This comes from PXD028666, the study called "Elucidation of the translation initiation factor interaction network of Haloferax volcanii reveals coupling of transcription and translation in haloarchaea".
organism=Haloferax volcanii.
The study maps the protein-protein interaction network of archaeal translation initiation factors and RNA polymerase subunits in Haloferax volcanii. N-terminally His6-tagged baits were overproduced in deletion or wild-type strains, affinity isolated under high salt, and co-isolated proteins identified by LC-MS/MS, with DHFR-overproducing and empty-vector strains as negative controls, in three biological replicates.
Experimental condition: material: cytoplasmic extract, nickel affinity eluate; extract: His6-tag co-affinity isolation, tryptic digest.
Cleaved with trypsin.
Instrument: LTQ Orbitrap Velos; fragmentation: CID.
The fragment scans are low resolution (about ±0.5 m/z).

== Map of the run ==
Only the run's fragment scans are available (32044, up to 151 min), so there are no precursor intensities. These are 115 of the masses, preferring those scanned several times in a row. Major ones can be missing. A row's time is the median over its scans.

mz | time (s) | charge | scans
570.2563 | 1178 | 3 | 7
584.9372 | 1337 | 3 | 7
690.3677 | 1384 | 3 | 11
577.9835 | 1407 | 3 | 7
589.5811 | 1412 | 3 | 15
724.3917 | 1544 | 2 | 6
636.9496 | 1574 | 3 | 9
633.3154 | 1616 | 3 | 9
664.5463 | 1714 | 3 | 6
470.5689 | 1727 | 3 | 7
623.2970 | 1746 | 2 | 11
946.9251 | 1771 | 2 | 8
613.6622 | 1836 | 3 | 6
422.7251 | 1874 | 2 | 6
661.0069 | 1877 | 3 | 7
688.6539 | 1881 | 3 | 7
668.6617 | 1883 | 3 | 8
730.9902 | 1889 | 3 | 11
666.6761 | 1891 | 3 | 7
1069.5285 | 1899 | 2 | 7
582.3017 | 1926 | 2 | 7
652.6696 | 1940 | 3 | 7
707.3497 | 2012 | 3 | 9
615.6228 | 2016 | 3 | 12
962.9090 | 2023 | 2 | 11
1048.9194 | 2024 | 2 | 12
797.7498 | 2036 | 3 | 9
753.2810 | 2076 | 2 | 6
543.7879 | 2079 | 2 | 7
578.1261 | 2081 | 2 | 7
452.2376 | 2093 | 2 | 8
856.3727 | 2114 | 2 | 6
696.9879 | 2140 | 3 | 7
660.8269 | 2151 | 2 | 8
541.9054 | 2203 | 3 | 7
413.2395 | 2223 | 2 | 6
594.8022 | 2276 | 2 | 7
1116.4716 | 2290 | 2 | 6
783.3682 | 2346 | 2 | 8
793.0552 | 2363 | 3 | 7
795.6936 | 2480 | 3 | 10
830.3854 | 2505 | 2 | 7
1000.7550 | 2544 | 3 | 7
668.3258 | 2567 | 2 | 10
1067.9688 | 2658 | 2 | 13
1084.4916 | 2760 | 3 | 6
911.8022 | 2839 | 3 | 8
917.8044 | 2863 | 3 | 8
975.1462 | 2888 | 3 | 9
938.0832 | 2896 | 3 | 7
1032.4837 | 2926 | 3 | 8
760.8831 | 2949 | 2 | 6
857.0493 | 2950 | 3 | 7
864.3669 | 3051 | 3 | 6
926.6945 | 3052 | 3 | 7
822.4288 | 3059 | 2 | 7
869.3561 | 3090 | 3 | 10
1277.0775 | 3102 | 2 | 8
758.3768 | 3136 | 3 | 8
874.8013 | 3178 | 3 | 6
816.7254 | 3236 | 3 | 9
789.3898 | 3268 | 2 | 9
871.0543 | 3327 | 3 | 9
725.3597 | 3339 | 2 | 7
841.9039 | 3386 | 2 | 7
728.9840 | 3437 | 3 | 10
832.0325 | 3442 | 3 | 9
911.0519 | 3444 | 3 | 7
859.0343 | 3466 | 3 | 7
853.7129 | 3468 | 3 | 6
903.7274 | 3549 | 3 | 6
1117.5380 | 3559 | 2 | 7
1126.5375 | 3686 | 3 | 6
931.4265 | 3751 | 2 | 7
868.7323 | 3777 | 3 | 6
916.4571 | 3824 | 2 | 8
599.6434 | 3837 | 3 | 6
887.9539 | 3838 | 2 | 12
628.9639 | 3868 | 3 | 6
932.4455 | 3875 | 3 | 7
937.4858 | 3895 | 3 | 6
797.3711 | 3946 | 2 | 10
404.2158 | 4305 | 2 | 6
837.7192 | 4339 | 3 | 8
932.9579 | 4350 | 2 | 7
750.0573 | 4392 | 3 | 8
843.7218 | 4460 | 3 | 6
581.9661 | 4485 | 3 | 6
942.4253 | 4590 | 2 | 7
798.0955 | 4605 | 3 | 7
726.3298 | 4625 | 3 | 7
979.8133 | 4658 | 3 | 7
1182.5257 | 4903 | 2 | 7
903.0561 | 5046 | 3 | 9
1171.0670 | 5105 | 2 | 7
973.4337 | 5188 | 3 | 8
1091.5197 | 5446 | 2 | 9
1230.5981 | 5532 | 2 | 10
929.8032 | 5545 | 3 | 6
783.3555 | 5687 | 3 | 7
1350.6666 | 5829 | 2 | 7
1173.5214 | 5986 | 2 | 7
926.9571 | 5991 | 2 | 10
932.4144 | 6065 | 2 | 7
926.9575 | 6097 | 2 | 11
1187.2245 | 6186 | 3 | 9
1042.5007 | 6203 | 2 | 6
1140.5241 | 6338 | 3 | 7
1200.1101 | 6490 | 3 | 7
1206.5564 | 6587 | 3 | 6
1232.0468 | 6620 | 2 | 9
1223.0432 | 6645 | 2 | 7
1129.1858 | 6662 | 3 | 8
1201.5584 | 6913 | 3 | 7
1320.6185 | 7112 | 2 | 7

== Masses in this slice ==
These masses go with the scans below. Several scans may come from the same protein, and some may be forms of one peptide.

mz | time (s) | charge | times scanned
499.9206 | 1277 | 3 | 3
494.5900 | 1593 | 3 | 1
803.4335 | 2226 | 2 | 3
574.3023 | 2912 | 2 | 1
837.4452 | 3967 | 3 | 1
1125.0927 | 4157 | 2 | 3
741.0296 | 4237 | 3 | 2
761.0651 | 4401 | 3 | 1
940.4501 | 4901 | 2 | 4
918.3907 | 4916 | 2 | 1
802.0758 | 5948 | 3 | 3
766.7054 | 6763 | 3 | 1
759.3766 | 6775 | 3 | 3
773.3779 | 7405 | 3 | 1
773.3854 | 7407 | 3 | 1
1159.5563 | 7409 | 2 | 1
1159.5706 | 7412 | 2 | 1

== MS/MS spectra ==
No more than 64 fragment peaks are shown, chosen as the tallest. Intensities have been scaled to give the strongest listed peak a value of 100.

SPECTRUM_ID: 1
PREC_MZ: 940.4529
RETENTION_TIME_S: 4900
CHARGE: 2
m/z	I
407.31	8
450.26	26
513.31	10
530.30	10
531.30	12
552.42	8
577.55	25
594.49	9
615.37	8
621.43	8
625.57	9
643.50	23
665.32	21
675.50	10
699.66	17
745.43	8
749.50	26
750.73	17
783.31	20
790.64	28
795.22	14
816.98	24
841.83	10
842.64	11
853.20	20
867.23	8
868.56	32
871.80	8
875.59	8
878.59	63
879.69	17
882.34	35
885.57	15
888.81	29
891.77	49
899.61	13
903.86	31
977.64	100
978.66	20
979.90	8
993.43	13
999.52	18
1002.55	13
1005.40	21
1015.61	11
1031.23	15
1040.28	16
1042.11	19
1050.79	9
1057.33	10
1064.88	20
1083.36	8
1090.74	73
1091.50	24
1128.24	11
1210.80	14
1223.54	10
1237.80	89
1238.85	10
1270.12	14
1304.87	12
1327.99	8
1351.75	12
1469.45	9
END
What it could be:
- PSESELFIVEGDSAGGSAK (0.90)
Assignments:
ion	m/z
y7	577.55
y9	749.50
y10	878.59
y11	977.64
y12	1090.74
y13	1237.80
b5	530.30
b6	643.50
b7	790.64
b9	1002.55
y8-NH3	675.50
b8-H2O	885.57
a8	875.59
y10+i	879.69
y11+i	978.66
y13+i	1238.85

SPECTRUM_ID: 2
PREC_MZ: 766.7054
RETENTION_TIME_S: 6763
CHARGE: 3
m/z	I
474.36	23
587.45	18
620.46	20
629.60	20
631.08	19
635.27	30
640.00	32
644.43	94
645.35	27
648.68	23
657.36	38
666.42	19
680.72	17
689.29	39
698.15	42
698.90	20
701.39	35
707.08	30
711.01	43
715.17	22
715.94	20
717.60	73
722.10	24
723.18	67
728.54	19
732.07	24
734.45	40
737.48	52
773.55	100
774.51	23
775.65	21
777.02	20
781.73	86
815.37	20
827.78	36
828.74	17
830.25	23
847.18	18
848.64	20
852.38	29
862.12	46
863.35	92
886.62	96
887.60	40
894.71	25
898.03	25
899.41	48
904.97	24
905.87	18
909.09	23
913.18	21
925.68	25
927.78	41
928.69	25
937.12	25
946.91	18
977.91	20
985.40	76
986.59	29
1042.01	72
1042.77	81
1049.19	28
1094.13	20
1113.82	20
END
What it could be: unassigned

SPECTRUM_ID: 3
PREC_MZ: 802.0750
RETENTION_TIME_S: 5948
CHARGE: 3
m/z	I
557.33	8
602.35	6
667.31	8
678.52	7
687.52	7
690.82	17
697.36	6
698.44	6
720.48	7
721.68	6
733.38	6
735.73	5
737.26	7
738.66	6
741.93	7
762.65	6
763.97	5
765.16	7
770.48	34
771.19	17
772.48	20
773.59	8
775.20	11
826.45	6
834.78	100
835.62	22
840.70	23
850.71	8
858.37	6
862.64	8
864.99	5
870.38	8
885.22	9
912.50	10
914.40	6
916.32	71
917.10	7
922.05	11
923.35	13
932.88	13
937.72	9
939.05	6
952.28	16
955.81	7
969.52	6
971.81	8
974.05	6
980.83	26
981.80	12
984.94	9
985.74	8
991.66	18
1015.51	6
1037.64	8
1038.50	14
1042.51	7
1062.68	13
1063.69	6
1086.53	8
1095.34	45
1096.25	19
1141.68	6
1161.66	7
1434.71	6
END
What it could be:
- SQDNEYGAGQIQVLEGLEAVRK (0.90)
Assignments:
ion	m/z
y5	602.35
y7	772.48
y13²⁺	741.93
y14²⁺	770.48
y16²⁺	834.78
y17²⁺	916.32
y18²⁺	980.83
y19²⁺	1037.64
y20²⁺	1095.34
b6	737.26
y6-H2O	697.36
y6-NH3	698.44
b20-H2O²⁺	1042.51
y10²⁺ or b5-NH3	557.33
y7+i	773.59

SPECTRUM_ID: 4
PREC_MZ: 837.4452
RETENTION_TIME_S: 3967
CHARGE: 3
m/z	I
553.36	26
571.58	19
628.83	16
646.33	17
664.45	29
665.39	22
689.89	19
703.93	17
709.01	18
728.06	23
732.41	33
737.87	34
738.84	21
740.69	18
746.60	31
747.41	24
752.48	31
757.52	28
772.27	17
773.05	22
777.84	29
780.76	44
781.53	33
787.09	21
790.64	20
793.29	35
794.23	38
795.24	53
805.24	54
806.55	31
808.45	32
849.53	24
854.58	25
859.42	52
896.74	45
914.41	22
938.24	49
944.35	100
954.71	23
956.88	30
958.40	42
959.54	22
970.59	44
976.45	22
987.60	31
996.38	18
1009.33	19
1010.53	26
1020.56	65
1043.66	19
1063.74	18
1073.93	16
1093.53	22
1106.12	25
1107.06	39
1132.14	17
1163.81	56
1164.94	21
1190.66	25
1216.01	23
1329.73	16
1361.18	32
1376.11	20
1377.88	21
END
What it could be:
- EGLTAVISVKHPDPQFEGQTKTK (0.90)
Assignments:
ion	m/z
y8	938.24
y10	1163.81
y16²⁺	914.41
y17²⁺	970.59
y20²⁺	1106.12
y20³⁺	737.87
b15²⁺	787.09
b21²⁺	1132.14
b6-H2O	553.36
b13-H2O	1329.73
y10+i	1164.94

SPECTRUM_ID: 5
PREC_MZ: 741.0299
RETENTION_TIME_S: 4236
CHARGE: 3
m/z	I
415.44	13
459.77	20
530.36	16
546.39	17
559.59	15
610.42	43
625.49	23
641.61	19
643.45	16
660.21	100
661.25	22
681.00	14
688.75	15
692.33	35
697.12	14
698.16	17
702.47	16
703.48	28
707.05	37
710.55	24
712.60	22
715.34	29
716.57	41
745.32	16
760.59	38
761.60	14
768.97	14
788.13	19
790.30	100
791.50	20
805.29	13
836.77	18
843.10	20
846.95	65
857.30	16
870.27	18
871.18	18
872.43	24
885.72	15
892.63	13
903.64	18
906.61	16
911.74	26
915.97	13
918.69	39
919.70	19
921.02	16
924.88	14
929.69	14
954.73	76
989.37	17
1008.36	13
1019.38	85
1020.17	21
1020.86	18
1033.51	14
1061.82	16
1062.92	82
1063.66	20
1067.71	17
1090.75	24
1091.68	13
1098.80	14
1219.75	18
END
Against scan 1, the neutral mass is about 341.18 Da heavier. Shared peaks include that scan's b5 and b6. Shifted by that mass: that scan's y7 to 918.69 (y10 here), y9 to 1090.75 (y12 here), y10 to 1219.75 (y13 here).
What it could be:
- PSESELFIVEGDSAGGSAKQGR (0.99)
Assignments:
ion	m/z
y5	559.59
y7	703.48
y8	760.59
y10	918.69
y11	1033.51
y12	1090.75
y13	1219.75
y13²⁺	610.42
y14²⁺	660.21
y15²⁺	716.57
y16²⁺	790.30
y19²⁺	954.73
y20²⁺	1019.38
y21²⁺	1062.92
b5	530.36
b6	643.45
b8	903.64
b6-H2O	625.49
y8+i	761.60
y10+i	919.70
y12+i	1091.68

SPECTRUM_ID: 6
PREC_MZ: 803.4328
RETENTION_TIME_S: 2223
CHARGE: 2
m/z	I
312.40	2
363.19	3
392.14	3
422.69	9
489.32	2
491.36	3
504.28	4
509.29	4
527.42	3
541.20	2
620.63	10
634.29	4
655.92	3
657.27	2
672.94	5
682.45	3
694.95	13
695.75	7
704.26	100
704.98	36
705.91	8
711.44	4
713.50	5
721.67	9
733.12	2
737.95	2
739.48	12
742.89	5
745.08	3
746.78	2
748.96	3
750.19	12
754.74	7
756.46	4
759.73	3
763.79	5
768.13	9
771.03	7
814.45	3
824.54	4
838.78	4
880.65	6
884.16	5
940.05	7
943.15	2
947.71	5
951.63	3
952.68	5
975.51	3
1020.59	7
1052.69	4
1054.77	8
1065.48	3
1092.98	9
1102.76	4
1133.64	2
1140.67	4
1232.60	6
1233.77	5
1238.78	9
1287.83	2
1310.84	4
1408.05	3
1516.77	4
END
What it could be:
- AKPAGETATFKITDR (0.95)
Assignments:
ion	m/z
y4	504.28
y7	880.65
y8	951.63
y9	1052.69
y11	1238.78
y13²⁺	704.26
y14²⁺	768.13
b11	1102.76
y13-H2O²⁺	694.95
y14-H2O	1516.77

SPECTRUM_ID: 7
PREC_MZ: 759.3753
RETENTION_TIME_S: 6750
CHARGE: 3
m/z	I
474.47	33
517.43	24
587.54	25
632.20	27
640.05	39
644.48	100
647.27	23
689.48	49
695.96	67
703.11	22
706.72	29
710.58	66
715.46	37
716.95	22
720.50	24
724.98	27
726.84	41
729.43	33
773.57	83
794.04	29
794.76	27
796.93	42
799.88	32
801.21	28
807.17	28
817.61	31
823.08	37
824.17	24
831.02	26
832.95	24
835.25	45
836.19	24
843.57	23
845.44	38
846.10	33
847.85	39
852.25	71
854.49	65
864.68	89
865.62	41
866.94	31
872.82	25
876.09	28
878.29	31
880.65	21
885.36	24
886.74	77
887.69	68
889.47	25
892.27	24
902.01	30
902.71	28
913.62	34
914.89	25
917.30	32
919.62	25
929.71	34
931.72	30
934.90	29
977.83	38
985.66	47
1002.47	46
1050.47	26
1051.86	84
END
Against scan 3, this peptide measures about 128.10 Da lighter. Shifted by that mass, divided by the ion's charge: scan 3's y5 to 474.47 (y4 here), y7 to 644.48 (y6 here), y14²⁺ to 706.72 (y13²⁺ here), y17²⁺ to 852.25 (y16²⁺ here).
What it could be:
- SQDNEYGAGQIQVLEGLEAVR (0.99)
Assignments:
ion	m/z
y4	474.47
y5	587.54
y6	644.48
y7	773.57
y8	886.74
y9	985.66
y13²⁺	706.72
y16²⁺	852.25
b10	1050.47
b13²⁺	695.96
b16²⁺	845.44
b17²⁺	902.01
b20²⁺	1051.86

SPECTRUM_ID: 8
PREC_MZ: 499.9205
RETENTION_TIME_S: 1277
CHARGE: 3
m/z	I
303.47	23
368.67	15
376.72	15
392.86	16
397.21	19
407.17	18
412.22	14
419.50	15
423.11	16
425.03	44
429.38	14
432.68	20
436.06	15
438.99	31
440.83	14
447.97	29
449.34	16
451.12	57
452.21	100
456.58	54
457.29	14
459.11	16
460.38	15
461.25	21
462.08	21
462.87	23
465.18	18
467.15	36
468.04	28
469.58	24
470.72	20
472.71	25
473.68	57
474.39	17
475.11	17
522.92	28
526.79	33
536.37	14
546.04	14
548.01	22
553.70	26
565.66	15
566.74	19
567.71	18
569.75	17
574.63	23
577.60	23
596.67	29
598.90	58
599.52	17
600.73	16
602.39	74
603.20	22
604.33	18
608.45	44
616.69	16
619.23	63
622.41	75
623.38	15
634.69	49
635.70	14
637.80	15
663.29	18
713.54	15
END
What it could be:
- KRPAM[+15.9949]YIGSTDSR (0.95)
Assignments:
ion	m/z
y6	622.41
b7²⁺	438.99
b8²⁺	467.15
b11²⁺	619.23
y6+i	623.38

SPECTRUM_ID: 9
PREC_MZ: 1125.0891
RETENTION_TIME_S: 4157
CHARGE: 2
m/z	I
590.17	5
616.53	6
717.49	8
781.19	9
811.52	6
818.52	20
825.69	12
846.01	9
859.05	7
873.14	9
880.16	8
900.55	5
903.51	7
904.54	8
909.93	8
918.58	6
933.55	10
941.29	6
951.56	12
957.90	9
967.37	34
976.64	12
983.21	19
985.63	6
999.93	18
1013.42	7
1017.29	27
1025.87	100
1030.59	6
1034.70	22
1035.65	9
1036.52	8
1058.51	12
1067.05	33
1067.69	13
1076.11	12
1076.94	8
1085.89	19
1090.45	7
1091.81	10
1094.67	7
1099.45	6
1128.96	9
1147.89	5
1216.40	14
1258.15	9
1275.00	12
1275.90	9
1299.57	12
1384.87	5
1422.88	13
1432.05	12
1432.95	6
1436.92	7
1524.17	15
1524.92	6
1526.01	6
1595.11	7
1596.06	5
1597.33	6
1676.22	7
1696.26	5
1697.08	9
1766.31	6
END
Relative to scan 6, this peptide measures about 643.31 Da heavier. Moved by the same mass, divided by the ion's charge: that scan's y4 to 1147.89 (y11 here), y7 to 1524.17 (y14 here), y8 to 1595.11 (y15 here), y13²⁺ to 1025.87 (y20²⁺ here).
What it could be:
- AKPAGETATFKITDRGLSATDV (0.99)
Assignments:
ion	m/z
y8	818.52
y9	933.55
y10	1034.70
y11	1147.89
y13	1422.88
y14	1524.17
y15	1595.11
y20²⁺	1025.87
b14	1432.05
y10+i	1035.65
b14+i	1432.95
y15+i	1596.06

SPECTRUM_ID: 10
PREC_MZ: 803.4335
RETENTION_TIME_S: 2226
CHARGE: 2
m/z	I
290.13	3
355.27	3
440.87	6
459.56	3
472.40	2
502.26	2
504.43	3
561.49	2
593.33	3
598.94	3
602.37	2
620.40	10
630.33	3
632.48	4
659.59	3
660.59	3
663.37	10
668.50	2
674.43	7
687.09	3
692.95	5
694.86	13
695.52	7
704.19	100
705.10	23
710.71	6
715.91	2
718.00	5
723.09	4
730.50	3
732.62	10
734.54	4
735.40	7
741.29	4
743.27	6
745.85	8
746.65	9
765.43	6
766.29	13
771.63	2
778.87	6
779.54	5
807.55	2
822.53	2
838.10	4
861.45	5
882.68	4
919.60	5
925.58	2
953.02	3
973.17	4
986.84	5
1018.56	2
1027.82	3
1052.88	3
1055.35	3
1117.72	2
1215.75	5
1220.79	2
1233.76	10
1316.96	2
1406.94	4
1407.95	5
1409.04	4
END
Compared with scan 9, this peptide measures about 643.31 Da lighter. Shifted by that mass, divided by the ion's charge: that scan's y9 to 290.13 (y2 here), y11 to 504.43 (y4 here), y13 to 779.54 (y6 here), y20²⁺ to 704.19 (y13²⁺ here).
What it could be:
- AKPAGETATFKITDR (0.99)
Assignments:
ion	m/z
y2	290.13
y4	504.43
y5	632.48
y6	779.54
y7²⁺	440.87
y13²⁺	704.19
b12	1215.75
y13-H2O²⁺	694.86

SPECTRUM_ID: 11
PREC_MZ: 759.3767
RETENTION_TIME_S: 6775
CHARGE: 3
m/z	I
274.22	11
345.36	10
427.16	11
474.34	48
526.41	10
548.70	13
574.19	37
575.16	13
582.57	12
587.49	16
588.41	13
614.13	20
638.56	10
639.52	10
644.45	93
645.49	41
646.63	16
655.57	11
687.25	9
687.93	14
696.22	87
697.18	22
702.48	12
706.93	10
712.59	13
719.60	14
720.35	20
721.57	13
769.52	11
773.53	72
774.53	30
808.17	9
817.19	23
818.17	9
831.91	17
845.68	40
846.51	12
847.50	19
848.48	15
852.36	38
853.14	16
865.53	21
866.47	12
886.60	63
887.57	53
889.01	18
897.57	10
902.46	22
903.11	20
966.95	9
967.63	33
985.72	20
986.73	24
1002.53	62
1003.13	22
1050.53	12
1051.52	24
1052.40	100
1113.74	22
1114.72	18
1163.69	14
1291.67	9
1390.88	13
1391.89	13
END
Same precursor as scan 7 and at about the same time. Shared peaks include that scan's b20²⁺, y4, y5, y6, y7, y8, y9 and y16²⁺.
What it could be:
- SQDNEYGAGQIQVLEGLEAVR (0.99)
Assignments:
ion	m/z
y2	274.22
y3	345.36
y4	474.34
y5	587.49
y6	644.45
y7	773.53
y8	886.60
y9	985.72
y10	1113.74
y11²⁺	614.13
y16²⁺	852.36
b5	574.19
b8	865.53
b10	1050.53
b11	1163.69
b11²⁺	582.57
b12	1291.67
b13²⁺	696.22
b15²⁺	817.19
b16²⁺	845.68
b20²⁺	1051.52
y9-H2O	967.63
b4-H2O	427.16
b6-NH3	720.35
b8-H2O	847.50
b15-H2O²⁺	808.17
b5+i	575.16
y6+i	645.49
y7+i	774.53
b8+i	866.47
y10+i	1114.72

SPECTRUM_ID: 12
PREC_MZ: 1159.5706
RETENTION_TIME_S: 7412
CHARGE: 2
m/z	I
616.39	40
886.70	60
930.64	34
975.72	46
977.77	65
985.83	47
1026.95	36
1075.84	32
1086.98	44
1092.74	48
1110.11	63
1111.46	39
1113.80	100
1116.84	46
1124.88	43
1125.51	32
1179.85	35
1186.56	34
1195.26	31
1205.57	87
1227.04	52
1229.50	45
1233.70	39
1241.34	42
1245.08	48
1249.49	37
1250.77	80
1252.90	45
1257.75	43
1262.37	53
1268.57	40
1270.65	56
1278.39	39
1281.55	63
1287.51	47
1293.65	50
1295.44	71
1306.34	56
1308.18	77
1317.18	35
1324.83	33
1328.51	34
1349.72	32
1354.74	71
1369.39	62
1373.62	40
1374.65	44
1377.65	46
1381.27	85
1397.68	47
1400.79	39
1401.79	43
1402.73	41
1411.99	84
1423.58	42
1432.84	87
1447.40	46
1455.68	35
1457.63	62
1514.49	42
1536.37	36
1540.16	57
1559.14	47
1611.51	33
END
Against scan 11, the neutral mass is about 42.02 Da heavier. The peaks in common include that scan's y8, y9 and y10. Shifted by that mass: scan 11's b5 to 616.39, b10 to 1092.74, b11 to 1205.57.
What it could be:
- [+42.0106]-SQDNEYGAGQIQVLEGLEAVR (0.90)
Assignments:
ion	m/z
y8	886.70
y9	985.83
y10	1113.80
y11	1227.04
y12	1354.74
y13	1411.99
y15	1540.16
b5	616.39
b10	1092.74
b11	1205.57
b13	1432.84

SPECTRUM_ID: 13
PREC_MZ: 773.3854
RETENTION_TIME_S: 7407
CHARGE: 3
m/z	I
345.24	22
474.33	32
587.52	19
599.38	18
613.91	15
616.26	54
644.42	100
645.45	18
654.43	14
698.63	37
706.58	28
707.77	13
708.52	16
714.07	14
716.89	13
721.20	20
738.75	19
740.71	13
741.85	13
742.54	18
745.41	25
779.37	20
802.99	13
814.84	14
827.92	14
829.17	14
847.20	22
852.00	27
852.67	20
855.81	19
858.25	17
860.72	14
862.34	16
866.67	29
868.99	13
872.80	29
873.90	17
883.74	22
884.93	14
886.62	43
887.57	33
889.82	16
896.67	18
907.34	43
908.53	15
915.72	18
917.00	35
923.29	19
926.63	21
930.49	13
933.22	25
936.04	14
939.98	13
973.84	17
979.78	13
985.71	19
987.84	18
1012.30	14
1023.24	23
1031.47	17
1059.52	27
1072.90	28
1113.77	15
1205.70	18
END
Same neutral mass as scan 12, in a different charge state and at about the same time. Recurring here: scan 12's b5, y8, y9 and y10.
What it could be:
- [+42.0106]-SQDNEYGAGQIQVLEGLEAVR (0.90)
Assignments:
ion	m/z
y3	345.24
y4	474.33
y5	587.52
y6	644.42
y8	886.62
y9	985.71
y10	1113.77
y11²⁺	613.91
y13²⁺	706.58
y16²⁺	852.00
y18²⁺	973.84
b5	616.26
b6	779.37
b8	907.34
b13²⁺	716.89
b16²⁺	866.67
b19²⁺	1023.24
y6+i	645.45
b8+i	908.53

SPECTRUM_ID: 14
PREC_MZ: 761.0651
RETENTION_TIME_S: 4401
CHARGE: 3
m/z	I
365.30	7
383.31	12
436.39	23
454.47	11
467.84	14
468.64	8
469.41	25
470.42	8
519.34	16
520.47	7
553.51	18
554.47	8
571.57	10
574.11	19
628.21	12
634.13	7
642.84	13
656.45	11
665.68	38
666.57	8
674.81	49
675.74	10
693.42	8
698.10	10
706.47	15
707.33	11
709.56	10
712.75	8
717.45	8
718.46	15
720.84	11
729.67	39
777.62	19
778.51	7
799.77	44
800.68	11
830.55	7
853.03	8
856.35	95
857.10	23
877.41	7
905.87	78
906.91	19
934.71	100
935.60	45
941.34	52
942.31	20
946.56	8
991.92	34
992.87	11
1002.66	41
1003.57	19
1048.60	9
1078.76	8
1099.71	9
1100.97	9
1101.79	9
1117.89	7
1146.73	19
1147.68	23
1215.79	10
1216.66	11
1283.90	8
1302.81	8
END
Relative to scan 4, this peptide measures about 229.14 Da lighter. Moved by the same mass, divided by the ion's charge: that scan's y8 to 709.56 (y6 here), y10 to 934.71 (y8 here), y16²⁺ to 799.77 (y14²⁺ here), y17²⁺ to 856.35 (y15²⁺ here), y20²⁺ to 991.92 (y18²⁺ here).
What it could be:
- EGLTAVISVKHPDPQFEGQTK (0.99)
Assignments:
ion	m/z
y6	709.56
y8	934.71
y8²⁺	467.84
y10	1146.73
y12²⁺	706.47
y14²⁺	799.77
y15²⁺	856.35
y16²⁺	905.87
y17²⁺	941.34
y18²⁺	991.92
b13²⁺	674.81
y10²⁺ or b16³⁺	574.11
y8+i	935.60

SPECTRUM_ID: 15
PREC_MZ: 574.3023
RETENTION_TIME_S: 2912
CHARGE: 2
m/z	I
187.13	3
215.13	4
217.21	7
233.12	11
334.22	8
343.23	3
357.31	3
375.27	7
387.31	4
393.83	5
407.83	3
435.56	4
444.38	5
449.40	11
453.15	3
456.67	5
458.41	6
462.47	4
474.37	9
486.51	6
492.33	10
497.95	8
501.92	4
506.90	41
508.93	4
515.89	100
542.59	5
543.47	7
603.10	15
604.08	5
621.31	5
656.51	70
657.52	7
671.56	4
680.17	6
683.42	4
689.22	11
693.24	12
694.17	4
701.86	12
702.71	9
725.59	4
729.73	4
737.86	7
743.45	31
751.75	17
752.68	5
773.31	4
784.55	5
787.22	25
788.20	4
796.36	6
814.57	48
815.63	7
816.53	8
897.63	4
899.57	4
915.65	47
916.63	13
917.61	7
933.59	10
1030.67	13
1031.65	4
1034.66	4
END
What it could be:
- ITDRGLSATDV (0.99)
Assignments:
ion	m/z
y2	233.12
y3	334.22
y5	492.33
y9	933.59
y10	1034.66
b4	486.51
b5	543.47
b6	656.51
b7	743.45
b8	814.57
b9	915.65
b10	1030.67
b10²⁺	515.89
y4-H2O	387.31
y5-H2O	474.37
b7-H2O	725.59
b9-H2O	897.63
b9-H2O²⁺	449.40
b10-H2O²⁺	506.90
b6+i	657.52
b8+i	815.63
b9+i	916.63
b10+i	1031.65

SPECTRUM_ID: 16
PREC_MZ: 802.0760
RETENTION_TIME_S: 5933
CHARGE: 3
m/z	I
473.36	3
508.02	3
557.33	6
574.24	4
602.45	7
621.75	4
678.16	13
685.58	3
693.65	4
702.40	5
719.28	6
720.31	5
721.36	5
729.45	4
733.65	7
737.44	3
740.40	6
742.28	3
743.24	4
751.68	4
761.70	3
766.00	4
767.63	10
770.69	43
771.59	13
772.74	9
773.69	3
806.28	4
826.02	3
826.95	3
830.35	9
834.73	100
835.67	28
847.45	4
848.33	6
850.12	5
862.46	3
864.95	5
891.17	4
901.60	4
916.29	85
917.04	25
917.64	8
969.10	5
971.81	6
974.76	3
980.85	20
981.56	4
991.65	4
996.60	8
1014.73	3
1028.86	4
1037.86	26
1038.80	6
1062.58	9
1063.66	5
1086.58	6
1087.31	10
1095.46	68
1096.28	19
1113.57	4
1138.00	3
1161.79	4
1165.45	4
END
Same precursor as scan 3 and at about the same time. Recurring here: scan 3's y5, y14²⁺, y16²⁺, y17²⁺, y18²⁺, y19²⁺ and y20²⁺.
What it could be:
- SQDNEYGAGQIQVLEGLEAVRK (0.99)
Assignments:
ion	m/z
y4	473.36
y5	602.45
y8	901.60
y9	1014.73
y10	1113.57
y12²⁺	678.16
y14²⁺	770.69
y16²⁺	834.73
y17²⁺	916.29
y18²⁺	980.85
y19²⁺	1037.86
y20²⁺	1095.46
b5	574.24
y9-H2O	996.60
b6-H2O	719.28

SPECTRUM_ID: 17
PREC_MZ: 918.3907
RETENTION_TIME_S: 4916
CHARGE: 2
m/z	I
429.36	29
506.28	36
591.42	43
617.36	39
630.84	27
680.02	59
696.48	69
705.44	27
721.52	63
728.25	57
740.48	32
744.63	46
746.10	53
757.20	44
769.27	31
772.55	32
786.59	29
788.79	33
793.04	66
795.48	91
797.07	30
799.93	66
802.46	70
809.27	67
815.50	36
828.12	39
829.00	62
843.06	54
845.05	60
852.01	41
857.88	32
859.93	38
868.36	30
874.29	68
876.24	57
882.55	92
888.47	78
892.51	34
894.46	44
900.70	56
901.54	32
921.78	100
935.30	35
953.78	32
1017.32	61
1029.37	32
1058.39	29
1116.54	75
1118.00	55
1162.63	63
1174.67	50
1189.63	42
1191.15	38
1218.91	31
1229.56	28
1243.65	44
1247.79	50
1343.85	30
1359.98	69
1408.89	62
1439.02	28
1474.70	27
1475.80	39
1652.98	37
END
What it could be:
- VVNDYANSHDMLDDLD (0.99)
Assignments:
ion	m/z
y6	721.52
y10	1174.67
y12	1408.89
b5	591.42
b12	1359.98
b13	1474.70
b11-NH3	1229.56
b14-H2O²⁺	786.59

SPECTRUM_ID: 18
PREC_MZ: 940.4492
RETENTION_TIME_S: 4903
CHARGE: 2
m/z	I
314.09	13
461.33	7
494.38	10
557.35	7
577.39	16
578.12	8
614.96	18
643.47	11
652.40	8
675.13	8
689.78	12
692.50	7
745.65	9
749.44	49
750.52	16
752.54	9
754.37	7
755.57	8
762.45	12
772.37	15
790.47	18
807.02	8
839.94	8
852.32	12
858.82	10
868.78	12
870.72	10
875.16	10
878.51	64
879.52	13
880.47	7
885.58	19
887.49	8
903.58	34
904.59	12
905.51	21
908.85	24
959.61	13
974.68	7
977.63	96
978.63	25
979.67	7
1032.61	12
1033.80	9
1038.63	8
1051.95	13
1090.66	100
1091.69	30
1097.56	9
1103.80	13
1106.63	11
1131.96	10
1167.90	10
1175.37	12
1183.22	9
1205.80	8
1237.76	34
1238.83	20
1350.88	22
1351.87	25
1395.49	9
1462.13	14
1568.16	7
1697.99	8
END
The same precursor as scan 1 and at about the same time. The peaks in common include that scan's b6, b7, y7, y9, y10, y11, y12 and y13.
What it could be:
- PSESELFIVEGDSAGGSAK (0.99)
Assignments:
ion	m/z
y7	577.39
y8	692.50
y9	749.44
y10	878.51
y11	977.63
y12	1090.66
y13	1237.76
y14	1350.88
b6	643.47
b7	790.47
b8	903.58
y11-H2O	959.61
b7-H2O	772.37
b8-H2O	885.58
a7	762.45
a9	974.68
y9+i	750.52
y10+i	879.52
b8+i	904.59
y11+i	978.63
y12+i	1091.69
y13+i	1238.83

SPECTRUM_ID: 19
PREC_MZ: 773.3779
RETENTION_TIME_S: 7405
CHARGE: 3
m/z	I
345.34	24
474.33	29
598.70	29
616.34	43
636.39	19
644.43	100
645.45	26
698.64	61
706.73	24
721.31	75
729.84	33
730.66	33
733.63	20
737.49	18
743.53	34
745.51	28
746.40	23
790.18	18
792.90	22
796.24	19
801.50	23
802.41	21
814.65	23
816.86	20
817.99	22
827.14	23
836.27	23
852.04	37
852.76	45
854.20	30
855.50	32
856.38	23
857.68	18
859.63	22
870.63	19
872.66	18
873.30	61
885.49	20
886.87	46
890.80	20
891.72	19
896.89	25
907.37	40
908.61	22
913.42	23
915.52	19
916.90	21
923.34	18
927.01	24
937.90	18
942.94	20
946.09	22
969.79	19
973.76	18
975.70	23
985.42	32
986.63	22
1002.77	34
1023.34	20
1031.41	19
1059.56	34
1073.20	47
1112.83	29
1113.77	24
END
The same precursor as scan 13 and at about the same time. Recurring here: scan 13's b5, b8, y3, y4, y6, y13²⁺, y16²⁺ and y18²⁺.
What it could be:
- [+42.0106]-SQDNEYGAGQIQVLEGLEAVR (0.99)
Assignments:
ion	m/z
y3	345.34
y4	474.33
y6	644.43
y13²⁺	706.73
y16²⁺	852.04
y18²⁺	973.76
y19²⁺	1031.41
b5	616.34
b7	836.27
b8	907.37
y6+i	645.45

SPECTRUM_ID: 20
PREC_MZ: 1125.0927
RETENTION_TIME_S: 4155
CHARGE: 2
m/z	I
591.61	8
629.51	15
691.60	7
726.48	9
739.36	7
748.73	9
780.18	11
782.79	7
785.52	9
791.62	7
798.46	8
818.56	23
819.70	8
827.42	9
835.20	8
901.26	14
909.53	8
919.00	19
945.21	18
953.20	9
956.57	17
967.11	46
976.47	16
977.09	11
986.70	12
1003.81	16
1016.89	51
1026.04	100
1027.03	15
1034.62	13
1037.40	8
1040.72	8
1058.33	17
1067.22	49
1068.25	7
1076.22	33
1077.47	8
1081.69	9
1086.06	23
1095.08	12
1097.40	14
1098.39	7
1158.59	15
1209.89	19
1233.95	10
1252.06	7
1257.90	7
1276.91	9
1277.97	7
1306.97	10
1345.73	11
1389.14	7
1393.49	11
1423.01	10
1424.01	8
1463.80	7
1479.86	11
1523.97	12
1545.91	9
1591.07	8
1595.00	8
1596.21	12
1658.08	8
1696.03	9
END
Same precursor as scan 9 and at about the same time. Recurring here: scan 9's y8, y10, y13, y14 and y15.
What it could be:
- AKPAGETATFKITDRGLSATDV (0.90)
Assignments:
ion	m/z
y8	818.56
y10	1034.62
y13	1423.01
y14	1523.97
y15	1595.00
y16	1696.03
y19²⁺	977.09
b8	726.48
b9	827.42
y12-H2O	1257.90
y20-H2O²⁺	1016.89
b10-H2O	956.57
y8+i	819.70
y13+i	1424.01

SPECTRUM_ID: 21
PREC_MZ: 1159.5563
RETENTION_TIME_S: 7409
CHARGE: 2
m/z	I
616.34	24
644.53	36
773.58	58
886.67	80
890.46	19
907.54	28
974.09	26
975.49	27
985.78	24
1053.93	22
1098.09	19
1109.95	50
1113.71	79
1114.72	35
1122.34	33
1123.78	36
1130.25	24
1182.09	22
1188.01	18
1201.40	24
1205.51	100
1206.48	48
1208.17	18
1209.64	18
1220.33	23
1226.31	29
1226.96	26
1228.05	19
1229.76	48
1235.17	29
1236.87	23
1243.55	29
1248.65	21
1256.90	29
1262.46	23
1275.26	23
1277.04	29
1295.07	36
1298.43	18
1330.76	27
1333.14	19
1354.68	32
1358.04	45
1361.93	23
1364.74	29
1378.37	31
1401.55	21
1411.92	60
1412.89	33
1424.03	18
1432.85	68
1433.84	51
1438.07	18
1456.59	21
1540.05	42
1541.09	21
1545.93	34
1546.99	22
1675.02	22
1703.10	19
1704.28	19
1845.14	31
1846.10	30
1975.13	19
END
The same neutral mass as scan 19, in a different charge state and at about the same time. The peaks in common include that scan's b5, b8 and y6.
What it could be:
- [+42.0106]-SQDNEYGAGQIQVLEGLEAVR (0.90)
Assignments:
ion	m/z
y6	644.53
y7	773.58
y8	886.67
y9	985.78
y10	1113.71
y11	1226.96
y12	1354.68
y13	1411.92
y15	1540.05
y16	1703.10
b5	616.34
b8	907.54
b11	1205.51
b13	1432.85
b14	1545.93
b15	1675.02
b17	1845.14
b8-NH3	890.46
y10+i	1114.72
b11+i	1206.48
y11+i	1228.05
y13+i	1412.89
b13+i	1433.84
y15+i	1541.09
b14+i	1546.99
y16+i	1704.28
b17+i	1846.10

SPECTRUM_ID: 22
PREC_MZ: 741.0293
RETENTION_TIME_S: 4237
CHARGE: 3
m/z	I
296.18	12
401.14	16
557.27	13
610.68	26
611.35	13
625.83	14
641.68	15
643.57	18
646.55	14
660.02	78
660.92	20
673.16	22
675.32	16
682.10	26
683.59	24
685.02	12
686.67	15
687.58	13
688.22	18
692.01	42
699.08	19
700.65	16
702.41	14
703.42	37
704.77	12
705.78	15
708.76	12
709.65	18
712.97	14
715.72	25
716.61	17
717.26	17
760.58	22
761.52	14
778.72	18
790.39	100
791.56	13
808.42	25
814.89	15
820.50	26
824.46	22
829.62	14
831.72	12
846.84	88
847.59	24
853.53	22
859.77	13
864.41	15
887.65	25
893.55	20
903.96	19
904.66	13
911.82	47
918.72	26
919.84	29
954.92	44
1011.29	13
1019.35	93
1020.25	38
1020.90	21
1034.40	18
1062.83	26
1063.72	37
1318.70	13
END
The same precursor as scan 5 and at about the same time. The peaks in common include scan 5's y7, y8, y10, y13²⁺, y14²⁺, y19²⁺, y20²⁺ and y21²⁺.
What it could be:
- PSESELFIVEGDSAGGSAKQGR (0.99)
Assignments:
ion	m/z
y6	646.55
y7	703.42
y8	760.58
y10	918.72
y13²⁺	610.68
y14	1318.70
y14²⁺	660.02
y17²⁺	846.84
y19²⁺	954.92
y20²⁺	1019.35
y21²⁺	1062.83
b4	401.14
b3-H2O	296.18
b6 or b12-H2O²⁺	643.57
b7 or y16²⁺	790.39
y9 or b17²⁺	831.72

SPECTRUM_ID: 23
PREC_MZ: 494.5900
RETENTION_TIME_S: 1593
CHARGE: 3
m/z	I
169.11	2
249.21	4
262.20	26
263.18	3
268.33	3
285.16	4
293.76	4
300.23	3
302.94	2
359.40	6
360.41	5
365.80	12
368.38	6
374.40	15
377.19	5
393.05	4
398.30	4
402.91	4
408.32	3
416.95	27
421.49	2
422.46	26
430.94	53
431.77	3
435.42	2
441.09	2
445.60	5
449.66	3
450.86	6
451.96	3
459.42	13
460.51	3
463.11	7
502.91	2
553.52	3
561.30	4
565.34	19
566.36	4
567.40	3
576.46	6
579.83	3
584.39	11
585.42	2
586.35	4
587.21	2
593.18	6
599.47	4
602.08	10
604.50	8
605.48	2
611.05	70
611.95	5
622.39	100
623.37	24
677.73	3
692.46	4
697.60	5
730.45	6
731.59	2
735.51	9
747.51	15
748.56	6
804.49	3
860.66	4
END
Compared with scan 8, the neutral mass is about 15.99 Da lighter. Shared peaks include scan 8's y6. Moved by the same mass, divided by the ion's charge: that scan's b7²⁺ to 430.94, b8²⁺ to 459.42, b11²⁺ to 611.05.
What it could be:
- KRPAMYIGSTDSR (0.99)
Assignments:
ion	m/z
y2	262.20
y3	377.19
y5	565.34
y6	622.39
y7	735.51
y7²⁺	368.38
y11²⁺	599.47
b5	584.39
b6	747.51
b6²⁺	374.40
b7	860.66
b7²⁺	430.94
b8²⁺	459.42
b9²⁺	502.91
b11²⁺	611.05
b4-H2O	435.42
b11-H2O²⁺	602.08
b5+i	585.42
y6+i	623.37
b6+i	748.56

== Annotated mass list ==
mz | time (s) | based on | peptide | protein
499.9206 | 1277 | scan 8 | KRPAM[+15.9949]YIGSTDSR | gyrB
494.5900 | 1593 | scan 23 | KRPAMYIGSTDSR | gyrB
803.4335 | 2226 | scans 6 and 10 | AKPAGETATFKITDR | radB
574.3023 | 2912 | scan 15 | ITDRGLSATDV | radB
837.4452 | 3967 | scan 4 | EGLTAVISVKHPDPQFEGQTKTK | a variant or close relative of gyrB
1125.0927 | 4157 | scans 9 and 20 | AKPAGETATFKITDRGLSATDV | radB
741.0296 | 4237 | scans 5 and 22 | PSESELFIVEGDSAGGSAKQGR | a variant or close relative of gyrB
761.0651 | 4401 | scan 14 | EGLTAVISVKHPDPQFEGQTK | a variant or close relative of gyrB
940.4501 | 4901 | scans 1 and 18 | PSESELFIVEGDSAGGSAK | a variant or close relative of gyrB
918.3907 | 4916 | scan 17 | VVNDYANSHDMLDDLD | a variant or close relative of gyrB
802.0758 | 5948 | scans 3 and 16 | SQDNEYGAGQIQVLEGLEAVRK | gyrB
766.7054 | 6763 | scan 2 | unassigned | -
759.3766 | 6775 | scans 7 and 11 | SQDNEYGAGQIQVLEGLEAVR | gyrB
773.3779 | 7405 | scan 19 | [+42.0106]-SQDNEYGAGQIQVLEGLEAVR | gyrB
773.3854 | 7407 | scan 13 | [+42.0106]-SQDNEYGAGQIQVLEGLEAVR | gyrB
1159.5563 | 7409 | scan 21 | [+42.0106]-SQDNEYGAGQIQVLEGLEAVR | gyrB
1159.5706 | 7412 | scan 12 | [+42.0106]-SQDNEYGAGQIQVLEGLEAVR | gyrB

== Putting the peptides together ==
- Scans 1, 3, 4, 5, 7, 8, 11, 12, 13, 14, 16, 17, 18, 19, 21, 22 and 23: 8 peptides of DNA gyrase subunit B (gyrB, D4GZ01) or of its close relatives.
- Scans 6, 9, 10, 15 and 20: 3 peptides of DNA repair and recombination protein RadB (radB, D4GWN1). These scans cover residues 208-229 of its 229 residues.